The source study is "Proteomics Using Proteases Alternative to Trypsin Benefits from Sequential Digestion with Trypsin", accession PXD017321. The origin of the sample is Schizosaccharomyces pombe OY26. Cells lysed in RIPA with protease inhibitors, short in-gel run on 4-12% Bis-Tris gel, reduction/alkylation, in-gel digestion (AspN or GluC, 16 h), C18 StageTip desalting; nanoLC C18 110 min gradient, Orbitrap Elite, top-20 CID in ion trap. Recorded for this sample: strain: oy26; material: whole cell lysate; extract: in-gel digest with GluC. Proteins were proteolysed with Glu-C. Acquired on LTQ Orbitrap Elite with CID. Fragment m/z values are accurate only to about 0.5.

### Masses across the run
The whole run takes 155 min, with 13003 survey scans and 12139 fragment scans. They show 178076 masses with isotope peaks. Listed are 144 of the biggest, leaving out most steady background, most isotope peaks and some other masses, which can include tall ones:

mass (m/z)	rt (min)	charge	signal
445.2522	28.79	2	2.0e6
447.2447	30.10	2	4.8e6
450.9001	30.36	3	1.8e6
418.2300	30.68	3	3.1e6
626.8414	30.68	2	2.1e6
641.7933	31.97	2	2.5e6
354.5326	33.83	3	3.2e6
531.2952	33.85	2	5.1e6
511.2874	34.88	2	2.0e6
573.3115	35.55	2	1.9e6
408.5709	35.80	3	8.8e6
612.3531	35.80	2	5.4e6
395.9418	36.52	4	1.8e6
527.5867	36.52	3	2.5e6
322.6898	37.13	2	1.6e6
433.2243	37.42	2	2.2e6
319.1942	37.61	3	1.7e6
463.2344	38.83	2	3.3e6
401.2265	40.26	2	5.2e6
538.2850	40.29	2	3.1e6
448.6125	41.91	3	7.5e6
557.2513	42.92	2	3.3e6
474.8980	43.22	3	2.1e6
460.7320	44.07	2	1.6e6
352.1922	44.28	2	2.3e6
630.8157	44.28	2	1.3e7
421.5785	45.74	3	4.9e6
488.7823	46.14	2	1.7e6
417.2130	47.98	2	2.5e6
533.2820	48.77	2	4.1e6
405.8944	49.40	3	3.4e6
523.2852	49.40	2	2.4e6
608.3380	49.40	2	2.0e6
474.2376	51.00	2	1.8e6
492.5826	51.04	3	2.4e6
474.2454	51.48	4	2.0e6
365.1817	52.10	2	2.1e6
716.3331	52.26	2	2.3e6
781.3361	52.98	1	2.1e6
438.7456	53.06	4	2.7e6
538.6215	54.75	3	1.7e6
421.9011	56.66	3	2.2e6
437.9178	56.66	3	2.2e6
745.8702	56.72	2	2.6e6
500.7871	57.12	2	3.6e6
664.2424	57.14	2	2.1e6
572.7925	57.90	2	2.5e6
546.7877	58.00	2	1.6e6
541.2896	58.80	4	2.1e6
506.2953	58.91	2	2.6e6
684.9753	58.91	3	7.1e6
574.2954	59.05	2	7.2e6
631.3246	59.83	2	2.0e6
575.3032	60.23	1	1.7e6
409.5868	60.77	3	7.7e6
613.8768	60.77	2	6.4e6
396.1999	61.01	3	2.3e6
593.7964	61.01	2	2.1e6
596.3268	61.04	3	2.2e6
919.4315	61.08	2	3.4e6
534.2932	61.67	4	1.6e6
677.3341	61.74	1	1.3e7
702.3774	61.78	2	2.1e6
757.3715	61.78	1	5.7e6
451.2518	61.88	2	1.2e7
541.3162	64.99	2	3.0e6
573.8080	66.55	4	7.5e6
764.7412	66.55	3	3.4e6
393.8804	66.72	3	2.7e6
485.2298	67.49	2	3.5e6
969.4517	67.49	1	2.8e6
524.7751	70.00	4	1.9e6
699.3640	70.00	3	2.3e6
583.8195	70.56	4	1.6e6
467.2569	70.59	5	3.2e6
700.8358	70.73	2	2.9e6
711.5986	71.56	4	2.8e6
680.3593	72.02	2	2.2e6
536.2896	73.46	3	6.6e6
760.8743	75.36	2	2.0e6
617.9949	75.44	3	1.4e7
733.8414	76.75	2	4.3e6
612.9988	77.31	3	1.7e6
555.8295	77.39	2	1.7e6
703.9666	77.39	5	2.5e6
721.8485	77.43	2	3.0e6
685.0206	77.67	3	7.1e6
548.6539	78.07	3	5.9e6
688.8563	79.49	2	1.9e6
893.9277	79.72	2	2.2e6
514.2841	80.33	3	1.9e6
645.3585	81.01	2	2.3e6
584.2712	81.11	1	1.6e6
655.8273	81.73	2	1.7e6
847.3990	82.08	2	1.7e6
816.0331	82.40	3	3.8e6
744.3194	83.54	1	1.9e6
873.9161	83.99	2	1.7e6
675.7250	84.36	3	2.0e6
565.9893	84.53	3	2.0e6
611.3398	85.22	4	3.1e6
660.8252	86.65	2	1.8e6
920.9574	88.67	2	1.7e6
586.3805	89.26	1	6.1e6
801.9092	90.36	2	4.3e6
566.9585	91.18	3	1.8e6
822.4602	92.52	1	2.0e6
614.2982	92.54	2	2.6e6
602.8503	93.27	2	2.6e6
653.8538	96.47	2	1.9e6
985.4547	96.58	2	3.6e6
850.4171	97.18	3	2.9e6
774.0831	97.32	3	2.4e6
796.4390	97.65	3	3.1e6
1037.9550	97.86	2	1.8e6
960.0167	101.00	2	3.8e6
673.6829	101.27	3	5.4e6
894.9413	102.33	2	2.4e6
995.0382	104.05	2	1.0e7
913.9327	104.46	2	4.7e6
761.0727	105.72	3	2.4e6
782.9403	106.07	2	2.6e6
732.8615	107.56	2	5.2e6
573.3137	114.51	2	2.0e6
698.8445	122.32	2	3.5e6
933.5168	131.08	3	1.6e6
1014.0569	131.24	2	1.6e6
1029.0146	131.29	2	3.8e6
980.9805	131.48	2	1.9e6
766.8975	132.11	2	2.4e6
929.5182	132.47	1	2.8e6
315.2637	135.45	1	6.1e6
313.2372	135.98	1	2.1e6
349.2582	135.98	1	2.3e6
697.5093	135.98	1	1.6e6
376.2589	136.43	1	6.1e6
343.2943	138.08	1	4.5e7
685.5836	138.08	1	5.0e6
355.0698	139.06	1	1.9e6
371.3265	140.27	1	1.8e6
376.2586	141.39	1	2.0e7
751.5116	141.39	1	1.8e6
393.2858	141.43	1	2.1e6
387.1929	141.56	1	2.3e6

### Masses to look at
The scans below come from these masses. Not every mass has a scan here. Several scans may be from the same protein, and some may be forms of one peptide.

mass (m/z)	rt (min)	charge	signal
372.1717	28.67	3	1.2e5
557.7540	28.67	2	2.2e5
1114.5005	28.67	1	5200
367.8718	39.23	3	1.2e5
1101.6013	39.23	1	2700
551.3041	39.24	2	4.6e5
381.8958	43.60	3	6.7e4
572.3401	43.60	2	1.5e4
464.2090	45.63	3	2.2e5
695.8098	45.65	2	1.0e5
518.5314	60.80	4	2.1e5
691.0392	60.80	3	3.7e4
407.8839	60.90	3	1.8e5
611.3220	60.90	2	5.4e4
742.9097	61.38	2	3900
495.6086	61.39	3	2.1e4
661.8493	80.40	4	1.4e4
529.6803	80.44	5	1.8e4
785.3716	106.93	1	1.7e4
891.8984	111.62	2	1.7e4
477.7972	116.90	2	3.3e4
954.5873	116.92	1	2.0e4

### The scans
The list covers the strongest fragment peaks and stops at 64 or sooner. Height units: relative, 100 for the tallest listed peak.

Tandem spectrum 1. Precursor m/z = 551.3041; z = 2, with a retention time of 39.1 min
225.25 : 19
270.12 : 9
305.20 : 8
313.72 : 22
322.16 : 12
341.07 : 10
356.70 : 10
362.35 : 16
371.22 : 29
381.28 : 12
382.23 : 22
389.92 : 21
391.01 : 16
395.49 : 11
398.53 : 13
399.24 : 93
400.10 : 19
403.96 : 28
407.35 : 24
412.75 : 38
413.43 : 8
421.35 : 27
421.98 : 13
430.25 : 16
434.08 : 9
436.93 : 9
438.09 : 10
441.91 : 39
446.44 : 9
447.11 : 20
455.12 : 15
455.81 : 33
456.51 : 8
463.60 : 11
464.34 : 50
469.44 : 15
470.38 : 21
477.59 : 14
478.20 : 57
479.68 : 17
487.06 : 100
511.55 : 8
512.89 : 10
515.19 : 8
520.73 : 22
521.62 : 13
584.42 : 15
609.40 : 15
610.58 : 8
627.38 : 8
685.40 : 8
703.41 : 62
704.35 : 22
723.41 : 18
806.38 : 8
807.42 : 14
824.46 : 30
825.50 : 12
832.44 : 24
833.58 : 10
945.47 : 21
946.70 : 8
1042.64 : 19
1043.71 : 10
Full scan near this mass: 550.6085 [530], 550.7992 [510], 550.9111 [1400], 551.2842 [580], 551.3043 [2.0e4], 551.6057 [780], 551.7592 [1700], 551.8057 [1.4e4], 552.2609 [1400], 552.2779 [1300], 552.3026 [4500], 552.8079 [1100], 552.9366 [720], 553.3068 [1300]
Labelled peaks:
m/z 703.41: y6
m/z 832.44: y7
m/z 945.47: y8
m/z 270.12: b2
m/z 399.24: b3
m/z 470.38: b4
m/z 685.40: y6-H2O
m/z 464.34: y8-H2O 2+
m/z 381.28: b3-H2O
m/z 382.23: b3-NH3
m/z 609.40: b5-NH3
m/z 723.41: b6-NH3
m/z 824.46: b7-NH3
m/z 371.22: a3
m/z 400.10: b3 iso1
m/z 610.58: b5-NH3 iso1
m/z 704.35: y6 iso1
m/z 825.50: b7-NH3 iso1
m/z 833.58: y7 iso1
Proposed peptide: RIEARNTLE (99%)
Protein: Endoplasmic reticulum chaperone BiP (bip1, P36604)

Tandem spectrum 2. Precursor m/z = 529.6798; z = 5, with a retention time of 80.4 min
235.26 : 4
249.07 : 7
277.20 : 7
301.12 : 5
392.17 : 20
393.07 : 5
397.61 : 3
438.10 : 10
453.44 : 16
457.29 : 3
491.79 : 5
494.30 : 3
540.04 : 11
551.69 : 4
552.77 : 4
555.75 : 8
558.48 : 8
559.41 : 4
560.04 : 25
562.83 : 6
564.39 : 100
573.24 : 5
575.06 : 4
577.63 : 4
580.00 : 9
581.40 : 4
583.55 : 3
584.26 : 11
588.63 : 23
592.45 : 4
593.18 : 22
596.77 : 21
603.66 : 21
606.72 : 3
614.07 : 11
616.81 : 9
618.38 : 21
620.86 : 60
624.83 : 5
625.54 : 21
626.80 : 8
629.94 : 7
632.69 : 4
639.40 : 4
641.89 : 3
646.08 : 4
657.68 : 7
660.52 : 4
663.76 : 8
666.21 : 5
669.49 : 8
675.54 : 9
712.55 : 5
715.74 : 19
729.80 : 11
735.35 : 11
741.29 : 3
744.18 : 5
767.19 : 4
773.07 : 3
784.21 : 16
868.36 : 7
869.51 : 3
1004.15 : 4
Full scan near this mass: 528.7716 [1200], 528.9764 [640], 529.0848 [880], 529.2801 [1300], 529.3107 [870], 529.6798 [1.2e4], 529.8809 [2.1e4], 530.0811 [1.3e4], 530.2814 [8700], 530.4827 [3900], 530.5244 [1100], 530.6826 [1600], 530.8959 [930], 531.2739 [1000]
Labelled peaks:
m/z 235.26: y2
m/z 639.40: y5
m/z 868.36: y7
m/z 540.04: y9 2+
m/z 277.20: b2
m/z 392.17: b3
m/z 715.74: b12 2+
m/z 593.18: b15 3+
m/z 626.80: b16 3+
m/z 620.86: b16-H2O 3+
m/z 249.07: a2
m/z 784.21: b13 2+ or y20-H2O 3+
m/z 393.07: b3 iso1
m/z 869.51: y7 iso1
Proposed peptide: FEDQRQKLDAVVHPITQKLYSE (99%)
Protein: Endoplasmic reticulum chaperone BiP (bip1, P36604)

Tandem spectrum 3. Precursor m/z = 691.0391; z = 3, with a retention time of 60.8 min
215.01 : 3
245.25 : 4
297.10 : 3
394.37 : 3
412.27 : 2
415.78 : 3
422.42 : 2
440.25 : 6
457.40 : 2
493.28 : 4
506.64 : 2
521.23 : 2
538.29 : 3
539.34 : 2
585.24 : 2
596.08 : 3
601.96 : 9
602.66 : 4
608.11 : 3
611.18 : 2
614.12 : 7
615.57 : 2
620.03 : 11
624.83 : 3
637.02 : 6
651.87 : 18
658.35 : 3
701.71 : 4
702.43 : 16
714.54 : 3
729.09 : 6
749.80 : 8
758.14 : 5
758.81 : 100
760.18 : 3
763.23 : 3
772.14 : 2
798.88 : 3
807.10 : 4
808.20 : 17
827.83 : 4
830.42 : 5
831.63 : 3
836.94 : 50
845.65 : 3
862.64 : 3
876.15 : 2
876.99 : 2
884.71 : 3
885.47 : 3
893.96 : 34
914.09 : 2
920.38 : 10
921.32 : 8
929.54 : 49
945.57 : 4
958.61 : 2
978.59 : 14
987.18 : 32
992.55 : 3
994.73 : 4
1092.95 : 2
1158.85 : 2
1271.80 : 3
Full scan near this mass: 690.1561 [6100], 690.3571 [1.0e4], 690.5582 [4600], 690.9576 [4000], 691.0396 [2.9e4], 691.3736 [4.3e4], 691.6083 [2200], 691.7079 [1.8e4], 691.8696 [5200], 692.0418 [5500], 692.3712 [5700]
Labelled peaks:
m/z 245.25: y2
m/z 615.57: y6
m/z 702.43: y7
m/z 830.42: y8
m/z 945.57: y9
m/z 601.96: y12 2+
m/z 758.81: y15 2+
m/z 808.20: y16 2+
m/z 836.94: y17 2+
m/z 893.96: y18 2+
m/z 620.03: y19 3+
m/z 215.01: b2
m/z 457.40: b5
m/z 729.09: b15 2+
m/z 914.09: b19 2+
m/z 412.27: y4-H2O
m/z 440.25: b5-NH3
m/z 538.29: b6-H2O
m/z 749.80: y15-H2O 2+ or y15-NH3 2+
m/z 920.38: y19-H2O 2+ or y19-NH3 2+
Proposed peptide: VDANGVLTVSAVDKSGKGKPE (99%)
Protein: Endoplasmic reticulum chaperone BiP (bip1, P36604)

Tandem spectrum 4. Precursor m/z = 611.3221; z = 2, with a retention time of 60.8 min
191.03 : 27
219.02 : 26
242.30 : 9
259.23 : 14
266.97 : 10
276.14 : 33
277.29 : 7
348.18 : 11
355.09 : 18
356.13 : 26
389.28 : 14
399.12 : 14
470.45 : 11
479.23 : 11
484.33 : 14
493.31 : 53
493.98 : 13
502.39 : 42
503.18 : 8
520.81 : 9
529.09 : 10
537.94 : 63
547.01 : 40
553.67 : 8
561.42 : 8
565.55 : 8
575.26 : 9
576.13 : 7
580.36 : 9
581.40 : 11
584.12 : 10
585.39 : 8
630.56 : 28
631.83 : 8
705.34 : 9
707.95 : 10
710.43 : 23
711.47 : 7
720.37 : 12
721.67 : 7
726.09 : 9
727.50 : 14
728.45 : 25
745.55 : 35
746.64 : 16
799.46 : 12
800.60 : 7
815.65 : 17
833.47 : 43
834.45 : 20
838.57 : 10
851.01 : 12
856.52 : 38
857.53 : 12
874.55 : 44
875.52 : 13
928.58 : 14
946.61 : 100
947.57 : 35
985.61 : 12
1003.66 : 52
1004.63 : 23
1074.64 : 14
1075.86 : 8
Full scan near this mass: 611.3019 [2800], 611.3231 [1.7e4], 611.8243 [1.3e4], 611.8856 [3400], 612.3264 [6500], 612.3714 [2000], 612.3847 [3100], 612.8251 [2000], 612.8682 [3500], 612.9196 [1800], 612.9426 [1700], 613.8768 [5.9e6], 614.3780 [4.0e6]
Labelled peaks:
m/z 276.14: y2
m/z 389.28: y3
m/z 502.39: y4
m/z 630.56: y5
m/z 745.55: y6
m/z 874.55: y7
m/z 1003.66: y8
m/z 219.02: b2
m/z 348.18: b3
m/z 720.37: b6
m/z 833.47: b7
m/z 946.61: b8
m/z 259.23: y2-NH3
m/z 484.33: y4-H2O
m/z 727.50: y6-H2O
m/z 728.45: y6-NH3
m/z 985.61: y8-H2O
m/z 928.58: b8-H2O
m/z 191.03: a2
m/z 537.94: y9 2+ or b9 2+
m/z 1074.64: y9 or b9
m/z 746.64: y6 iso1
m/z 834.45: b7 iso1
m/z 875.52: y7 iso1
m/z 947.57: b8 iso1
m/z 1004.63: y8 iso1
Proposed peptide: FAEEDKILKE (99%)
Protein: Endoplasmic reticulum chaperone BiP (bip1, P36604)

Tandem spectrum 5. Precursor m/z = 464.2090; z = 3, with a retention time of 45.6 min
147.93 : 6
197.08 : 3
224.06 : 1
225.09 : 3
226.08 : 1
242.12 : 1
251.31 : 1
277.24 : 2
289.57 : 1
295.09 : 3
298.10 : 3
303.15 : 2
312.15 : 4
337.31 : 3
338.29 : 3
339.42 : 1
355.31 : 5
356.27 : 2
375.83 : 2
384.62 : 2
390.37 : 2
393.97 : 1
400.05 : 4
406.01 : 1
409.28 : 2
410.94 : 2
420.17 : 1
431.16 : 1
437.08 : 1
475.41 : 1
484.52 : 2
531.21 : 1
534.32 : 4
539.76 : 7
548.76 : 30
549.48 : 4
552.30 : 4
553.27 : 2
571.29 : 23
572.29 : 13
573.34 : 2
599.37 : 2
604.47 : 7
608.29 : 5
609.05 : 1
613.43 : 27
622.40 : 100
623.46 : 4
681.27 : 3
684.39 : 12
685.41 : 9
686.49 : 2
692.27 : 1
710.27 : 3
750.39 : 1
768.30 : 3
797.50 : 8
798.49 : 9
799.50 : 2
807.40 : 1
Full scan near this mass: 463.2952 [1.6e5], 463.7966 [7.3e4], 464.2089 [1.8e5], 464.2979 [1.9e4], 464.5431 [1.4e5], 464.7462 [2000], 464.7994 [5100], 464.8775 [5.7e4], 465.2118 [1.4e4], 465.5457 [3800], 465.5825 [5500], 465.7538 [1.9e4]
Labelled peaks:
m/z 147.93: y1
m/z 295.09: y2
m/z 681.27: y5
m/z 768.30: y6
m/z 384.62: y6 2+
m/z 552.30: b5
m/z 312.15: b6 2+
m/z 710.27: b7
m/z 548.76: b10 2+
m/z 622.40: b11 2+
m/z 613.43: b11-H2O 2+
Proposed peptide: IHGEDASKEEFE (99%)
Protein: Endoplasmic reticulum chaperone BiP (bip1, P36604)

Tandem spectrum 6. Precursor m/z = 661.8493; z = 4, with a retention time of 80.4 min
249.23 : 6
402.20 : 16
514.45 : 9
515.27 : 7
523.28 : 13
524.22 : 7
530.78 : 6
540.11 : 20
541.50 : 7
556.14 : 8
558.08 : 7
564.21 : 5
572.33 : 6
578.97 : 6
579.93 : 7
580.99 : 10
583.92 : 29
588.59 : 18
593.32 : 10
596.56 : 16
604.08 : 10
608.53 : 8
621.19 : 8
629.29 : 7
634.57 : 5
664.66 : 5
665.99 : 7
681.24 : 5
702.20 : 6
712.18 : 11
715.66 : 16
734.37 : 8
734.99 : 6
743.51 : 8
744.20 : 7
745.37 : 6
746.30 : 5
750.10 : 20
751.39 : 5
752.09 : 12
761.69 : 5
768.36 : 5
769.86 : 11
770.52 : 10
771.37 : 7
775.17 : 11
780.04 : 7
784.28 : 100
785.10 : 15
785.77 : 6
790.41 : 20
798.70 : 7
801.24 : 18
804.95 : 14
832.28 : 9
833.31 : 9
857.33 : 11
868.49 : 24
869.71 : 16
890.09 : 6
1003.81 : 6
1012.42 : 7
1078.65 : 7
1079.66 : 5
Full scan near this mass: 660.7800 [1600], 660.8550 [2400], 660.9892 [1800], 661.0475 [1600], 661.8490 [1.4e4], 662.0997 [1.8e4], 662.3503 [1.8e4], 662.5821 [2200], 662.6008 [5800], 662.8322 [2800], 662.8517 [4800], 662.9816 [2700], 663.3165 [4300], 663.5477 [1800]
The same neutral mass as scan 2, at another charge and at about the same time. Recurring here: scan 2's b12 2+, b15 3+, y7 and y9 2+.
Labelled peaks:
m/z 868.49: y7
m/z 1078.65: y9
m/z 540.11: y9 2+
m/z 857.33: y15 2+
m/z 752.09: y19 3+
m/z 790.41: y20 3+
m/z 580.99: b9 2+
m/z 665.99: b11 2+
m/z 715.66: b12 2+
m/z 784.28: b13 2+
m/z 832.28: b14 2+
m/z 593.32: b15 3+
m/z 1003.81: b17 2+
m/z 712.18: b18 3+
m/z 775.17: b13-H2O 2+
m/z 249.23: a2
m/z 523.28: b8 2+ or b13 3+
m/z 608.53: y10 2+ or y16-H2O 3+
m/z 1079.66: y9 iso1
Proposed peptide: FEDQRQKLDAVVHPITQKLYSE (99%)
Protein: Endoplasmic reticulum chaperone BiP (bip1, P36604)

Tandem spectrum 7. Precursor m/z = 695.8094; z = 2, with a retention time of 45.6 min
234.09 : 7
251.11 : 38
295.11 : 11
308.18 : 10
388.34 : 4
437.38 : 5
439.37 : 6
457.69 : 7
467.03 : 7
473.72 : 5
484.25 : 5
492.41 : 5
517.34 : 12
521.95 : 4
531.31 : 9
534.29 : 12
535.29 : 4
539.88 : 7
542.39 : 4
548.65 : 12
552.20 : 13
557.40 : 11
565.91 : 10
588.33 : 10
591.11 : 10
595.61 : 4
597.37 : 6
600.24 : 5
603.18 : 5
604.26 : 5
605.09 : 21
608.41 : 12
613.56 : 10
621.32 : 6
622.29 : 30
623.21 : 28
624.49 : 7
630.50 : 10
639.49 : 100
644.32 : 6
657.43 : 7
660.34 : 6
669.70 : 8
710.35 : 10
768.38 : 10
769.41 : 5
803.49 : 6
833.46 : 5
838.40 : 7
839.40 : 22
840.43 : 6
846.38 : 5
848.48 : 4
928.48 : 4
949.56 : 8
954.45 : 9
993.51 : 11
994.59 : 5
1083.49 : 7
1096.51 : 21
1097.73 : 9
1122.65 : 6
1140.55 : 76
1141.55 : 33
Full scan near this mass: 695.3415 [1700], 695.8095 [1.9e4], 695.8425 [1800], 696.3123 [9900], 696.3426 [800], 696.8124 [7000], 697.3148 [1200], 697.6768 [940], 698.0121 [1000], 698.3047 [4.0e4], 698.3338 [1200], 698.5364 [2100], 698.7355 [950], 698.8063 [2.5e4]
Same neutral mass as scan 5, in a different charge state and at about the same time. Shared peaks include scan 5's b5, b7, b11 2+, y2 and y6.
Labelled peaks:
m/z 295.11: y2
m/z 768.38: y6
m/z 839.40: y7
m/z 954.45: y8
m/z 1083.49: y9
m/z 542.39: y9 2+
m/z 1140.55: y10
m/z 639.49: y11 2+
m/z 251.11: b2
m/z 308.18: b3
m/z 552.20: b5
m/z 710.35: b7
m/z 838.40: b8
m/z 1096.51: b10
m/z 622.29: b11 2+
m/z 630.50: y11-H2O 2+
m/z 234.09: b2-NH3
m/z 534.29: b5-H2O
m/z 769.41: y6 iso1
m/z 840.43: y7 iso1
m/z 1141.55: y10 iso1
Proposed peptide: IHGEDASKEEFE (99%)
Protein: Endoplasmic reticulum chaperone BiP (bip1, P36604)

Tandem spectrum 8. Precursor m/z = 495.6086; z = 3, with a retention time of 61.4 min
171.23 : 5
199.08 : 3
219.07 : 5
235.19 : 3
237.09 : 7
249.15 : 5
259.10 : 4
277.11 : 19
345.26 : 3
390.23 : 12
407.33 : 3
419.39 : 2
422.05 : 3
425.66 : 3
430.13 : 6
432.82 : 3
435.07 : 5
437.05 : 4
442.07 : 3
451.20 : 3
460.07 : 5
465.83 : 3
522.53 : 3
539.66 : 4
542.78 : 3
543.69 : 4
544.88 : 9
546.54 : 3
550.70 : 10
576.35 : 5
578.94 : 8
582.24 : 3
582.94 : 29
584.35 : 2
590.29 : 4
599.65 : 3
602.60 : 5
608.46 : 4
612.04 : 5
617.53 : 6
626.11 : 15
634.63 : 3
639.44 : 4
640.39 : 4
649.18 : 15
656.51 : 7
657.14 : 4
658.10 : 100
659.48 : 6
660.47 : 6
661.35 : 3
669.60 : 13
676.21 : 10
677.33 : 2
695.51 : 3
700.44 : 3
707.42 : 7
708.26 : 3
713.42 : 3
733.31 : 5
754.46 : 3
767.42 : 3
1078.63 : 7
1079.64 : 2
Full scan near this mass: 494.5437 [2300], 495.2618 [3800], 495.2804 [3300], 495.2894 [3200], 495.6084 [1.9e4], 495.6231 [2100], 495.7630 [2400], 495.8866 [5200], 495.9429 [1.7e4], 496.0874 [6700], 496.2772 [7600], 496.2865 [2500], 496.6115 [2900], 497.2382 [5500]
Labelled peaks:
m/z 235.19: y2
m/z 639.44: y5
m/z 767.42: y6
m/z 1078.63: y9
m/z 608.46: y10 2+
m/z 658.10: y11 2+
m/z 707.42: y12 2+
m/z 171.23: b2
m/z 407.33: b4
m/z 626.11: b11 2+
m/z 669.60: b12 2+
m/z 390.23: b4-NH3
m/z 649.18: y11-H2O 2+ or y11-NH3 2+
m/z 1079.64: y9 iso1
Proposed peptide: AVVHPITQKLYSE (99%)
Protein: Endoplasmic reticulum chaperone BiP (bip1, P36604)

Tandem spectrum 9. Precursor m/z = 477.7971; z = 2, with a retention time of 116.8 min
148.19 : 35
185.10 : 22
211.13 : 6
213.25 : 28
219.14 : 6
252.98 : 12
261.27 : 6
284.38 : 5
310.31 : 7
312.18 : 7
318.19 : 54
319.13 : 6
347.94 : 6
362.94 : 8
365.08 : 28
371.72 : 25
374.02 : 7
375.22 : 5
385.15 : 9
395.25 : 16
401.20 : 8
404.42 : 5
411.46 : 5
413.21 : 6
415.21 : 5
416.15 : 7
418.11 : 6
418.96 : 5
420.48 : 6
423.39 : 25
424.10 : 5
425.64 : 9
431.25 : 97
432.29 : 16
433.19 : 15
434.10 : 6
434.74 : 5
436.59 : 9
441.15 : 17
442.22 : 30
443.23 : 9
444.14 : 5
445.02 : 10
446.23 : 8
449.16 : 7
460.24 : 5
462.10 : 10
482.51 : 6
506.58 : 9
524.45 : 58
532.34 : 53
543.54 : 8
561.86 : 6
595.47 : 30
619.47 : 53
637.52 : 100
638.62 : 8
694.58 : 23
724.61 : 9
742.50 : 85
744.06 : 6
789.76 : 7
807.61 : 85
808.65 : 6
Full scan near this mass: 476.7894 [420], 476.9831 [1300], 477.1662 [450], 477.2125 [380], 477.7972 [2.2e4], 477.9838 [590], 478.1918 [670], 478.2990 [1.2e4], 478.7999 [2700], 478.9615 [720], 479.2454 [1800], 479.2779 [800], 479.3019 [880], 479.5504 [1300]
Labelled peaks:
m/z 148.19: y1
m/z 261.27: y2
m/z 318.19: y3
m/z 431.25: y4
m/z 532.34: y5
m/z 742.50: y7
m/z 213.25: b2
m/z 310.31: b3
m/z 423.39: b4
m/z 524.45: b5
m/z 637.52: b6
m/z 694.58: b7
m/z 807.61: b8
m/z 619.47: b6-H2O
m/z 185.10: a2
m/z 432.29: y4 iso1
m/z 638.62: b6 iso1
m/z 808.65: b8 iso1
Proposed peptide: VIPLTLGIE (99%)
Protein: Endoplasmic reticulum chaperone BiP (bip1, P36604)

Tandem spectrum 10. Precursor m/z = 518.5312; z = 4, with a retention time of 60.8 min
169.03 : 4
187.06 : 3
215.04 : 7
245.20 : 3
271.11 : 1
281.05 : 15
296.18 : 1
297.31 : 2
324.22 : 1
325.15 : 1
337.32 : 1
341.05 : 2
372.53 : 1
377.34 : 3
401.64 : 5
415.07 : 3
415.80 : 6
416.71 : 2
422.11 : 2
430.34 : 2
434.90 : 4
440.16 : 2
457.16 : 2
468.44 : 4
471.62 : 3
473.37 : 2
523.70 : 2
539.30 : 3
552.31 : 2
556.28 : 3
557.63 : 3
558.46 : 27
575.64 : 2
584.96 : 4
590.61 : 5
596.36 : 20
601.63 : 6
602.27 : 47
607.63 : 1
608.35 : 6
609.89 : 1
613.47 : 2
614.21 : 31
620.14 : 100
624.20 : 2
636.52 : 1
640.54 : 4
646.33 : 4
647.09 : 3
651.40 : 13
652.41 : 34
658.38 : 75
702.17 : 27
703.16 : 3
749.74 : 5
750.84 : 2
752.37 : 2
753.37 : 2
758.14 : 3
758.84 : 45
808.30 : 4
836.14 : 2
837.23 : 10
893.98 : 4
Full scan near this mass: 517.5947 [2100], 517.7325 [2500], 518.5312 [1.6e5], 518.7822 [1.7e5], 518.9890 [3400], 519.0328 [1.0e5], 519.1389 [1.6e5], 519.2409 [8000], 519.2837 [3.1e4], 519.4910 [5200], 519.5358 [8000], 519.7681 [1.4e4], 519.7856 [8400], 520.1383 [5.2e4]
Same neutral mass as scan 3, at another charge and at about the same time. Shared peaks include that scan's b2, y2, y12 2+, y15 2+ and y19 3+.
Labelled peaks:
m/z 245.20: y2
m/z 602.27: y12 2+
m/z 758.84: y15 2+
m/z 596.36: y18 3+
m/z 620.14: y19 3+
m/z 658.38: y20 3+
m/z 215.04: b2
m/z 556.28: b6
m/z 752.37: b8-H2O
m/z 558.46: y11 2+ or y5
m/z 651.40: y13 2+ or b7-H2O
m/z 702.17: y14 2+ or y7
Proposed peptide: VDANGVLTVSAVDKSGKGKPE (99%)
Protein: Endoplasmic reticulum chaperone BiP (bip1, P36604)

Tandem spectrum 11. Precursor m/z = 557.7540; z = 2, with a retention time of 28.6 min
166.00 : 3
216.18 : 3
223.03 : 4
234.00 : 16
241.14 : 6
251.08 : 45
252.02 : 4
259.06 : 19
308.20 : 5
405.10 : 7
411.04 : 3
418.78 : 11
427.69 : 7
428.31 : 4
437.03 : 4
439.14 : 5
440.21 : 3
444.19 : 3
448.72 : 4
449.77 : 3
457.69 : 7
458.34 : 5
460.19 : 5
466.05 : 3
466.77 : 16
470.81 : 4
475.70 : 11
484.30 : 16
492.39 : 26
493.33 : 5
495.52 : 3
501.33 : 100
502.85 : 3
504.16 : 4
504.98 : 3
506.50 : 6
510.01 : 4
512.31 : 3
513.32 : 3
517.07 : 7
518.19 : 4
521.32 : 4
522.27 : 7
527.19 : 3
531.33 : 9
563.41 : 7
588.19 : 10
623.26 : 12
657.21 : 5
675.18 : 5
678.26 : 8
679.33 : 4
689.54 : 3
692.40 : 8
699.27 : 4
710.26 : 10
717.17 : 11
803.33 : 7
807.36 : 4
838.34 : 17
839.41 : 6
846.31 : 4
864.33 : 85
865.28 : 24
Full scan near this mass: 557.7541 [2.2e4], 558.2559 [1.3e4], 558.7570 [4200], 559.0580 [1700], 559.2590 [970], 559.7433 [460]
Relative to scan 7, the neutral mass is about 276.11 Da lighter. The peaks in common include that scan's b2, b3, b7 and b8. Shifted by that mass, divided by the ion's charge: that scan's b11 2+ to 484.30 (b9 2+ here), y8 to 678.26 (y6 here), y9 to 807.36 (y7 here), y10 to 864.33 (y8 here), y11 2+ to 501.33 (y9 2+ here).
Labelled peaks:
m/z 405.10: y3
m/z 678.26: y6
m/z 807.36: y7
m/z 864.33: y8
m/z 501.33: y9 2+
m/z 251.08: b2
m/z 308.20: b3
m/z 623.26: b6
m/z 710.26: b7
m/z 838.34: b8
m/z 484.30: b9 2+
m/z 259.06: y2-H2O
m/z 846.31: y8-H2O
m/z 692.40: b7-H2O
m/z 223.03: a2
m/z 492.39: y9-H2O 2+ or y4
m/z 679.33: y6 iso1
m/z 839.41: b8 iso1
m/z 865.28: y8 iso1
Proposed peptide: IHGEDASKEE (99%)
Protein: Endoplasmic reticulum chaperone BiP (bip1, P36604)

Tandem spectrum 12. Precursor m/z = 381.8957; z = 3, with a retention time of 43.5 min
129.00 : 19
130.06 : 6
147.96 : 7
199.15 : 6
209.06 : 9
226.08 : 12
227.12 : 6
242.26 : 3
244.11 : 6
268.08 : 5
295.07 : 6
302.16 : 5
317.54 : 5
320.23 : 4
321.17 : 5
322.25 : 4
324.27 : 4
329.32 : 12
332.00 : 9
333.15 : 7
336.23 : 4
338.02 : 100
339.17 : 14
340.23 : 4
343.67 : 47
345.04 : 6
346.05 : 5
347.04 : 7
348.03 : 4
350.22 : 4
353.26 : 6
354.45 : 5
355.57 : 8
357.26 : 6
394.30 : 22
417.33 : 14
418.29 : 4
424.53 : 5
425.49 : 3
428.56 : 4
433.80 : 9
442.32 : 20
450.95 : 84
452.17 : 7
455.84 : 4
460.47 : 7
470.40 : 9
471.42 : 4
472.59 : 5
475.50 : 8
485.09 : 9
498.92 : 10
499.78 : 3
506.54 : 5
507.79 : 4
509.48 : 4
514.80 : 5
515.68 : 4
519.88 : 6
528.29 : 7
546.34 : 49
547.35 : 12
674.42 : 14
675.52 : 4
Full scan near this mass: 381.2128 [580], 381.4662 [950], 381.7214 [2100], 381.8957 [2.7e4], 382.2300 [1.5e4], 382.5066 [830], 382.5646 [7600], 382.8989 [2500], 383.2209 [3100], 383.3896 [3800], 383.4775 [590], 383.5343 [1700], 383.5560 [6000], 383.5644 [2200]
Labelled peaks:
m/z 417.33: y3
m/z 546.34: y4
m/z 674.42: y5
m/z 338.02: y5 2+
m/z 394.30: y6 2+
m/z 450.95: y7 2+
m/z 343.67: y8 3+
m/z 244.11: b2
m/z 357.26: b3
m/z 470.40: b4
m/z 498.92: b8 2+
m/z 418.29: y3 iso1
m/z 547.35: y4 iso1
m/z 675.52: y5 iso1
Proposed peptide: DKILKERIE (99%)
Protein: Endoplasmic reticulum chaperone BiP (bip1, P36604)

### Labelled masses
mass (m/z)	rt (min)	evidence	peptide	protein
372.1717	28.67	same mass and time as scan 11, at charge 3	IHGEDASKEE	bip1
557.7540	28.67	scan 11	IHGEDASKEE	bip1
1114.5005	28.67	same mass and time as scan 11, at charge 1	IHGEDASKEE	bip1
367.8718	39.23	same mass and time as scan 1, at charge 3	RIEARNTLE	bip1
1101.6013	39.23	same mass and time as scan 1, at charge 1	RIEARNTLE	bip1
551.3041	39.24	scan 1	RIEARNTLE	bip1
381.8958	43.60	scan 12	DKILKERIE	bip1
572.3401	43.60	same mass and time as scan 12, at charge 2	DKILKERIE	bip1
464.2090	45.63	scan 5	IHGEDASKEEFE	bip1
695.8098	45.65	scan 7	IHGEDASKEEFE	bip1
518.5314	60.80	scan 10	VDANGVLTVSAVDKSGKGKPE	bip1
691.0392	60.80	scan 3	VDANGVLTVSAVDKSGKGKPE	bip1
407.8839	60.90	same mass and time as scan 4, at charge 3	FAEEDKILKE	bip1
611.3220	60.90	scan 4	FAEEDKILKE	bip1
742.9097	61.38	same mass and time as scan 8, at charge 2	AVVHPITQKLYSE	bip1
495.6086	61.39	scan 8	AVVHPITQKLYSE	bip1
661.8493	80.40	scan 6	FEDQRQKLDAVVHPITQKLYSE	bip1
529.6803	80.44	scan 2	FEDQRQKLDAVVHPITQKLYSE	bip1
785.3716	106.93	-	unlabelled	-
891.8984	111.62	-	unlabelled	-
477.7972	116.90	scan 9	VIPLTLGIE	bip1
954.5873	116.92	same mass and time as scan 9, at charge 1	VIPLTLGIE	bip1

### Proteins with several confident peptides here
- Scans 1, 2, 3, 4, 5, 6, 7, 8, 9, 10, 11 and 12: 9 peptides of Endoplasmic reticulum chaperone BiP (bip1, P36604). These scans cover residues 423-431, 507-527, 553-571 and 612-643 of its 663 residues.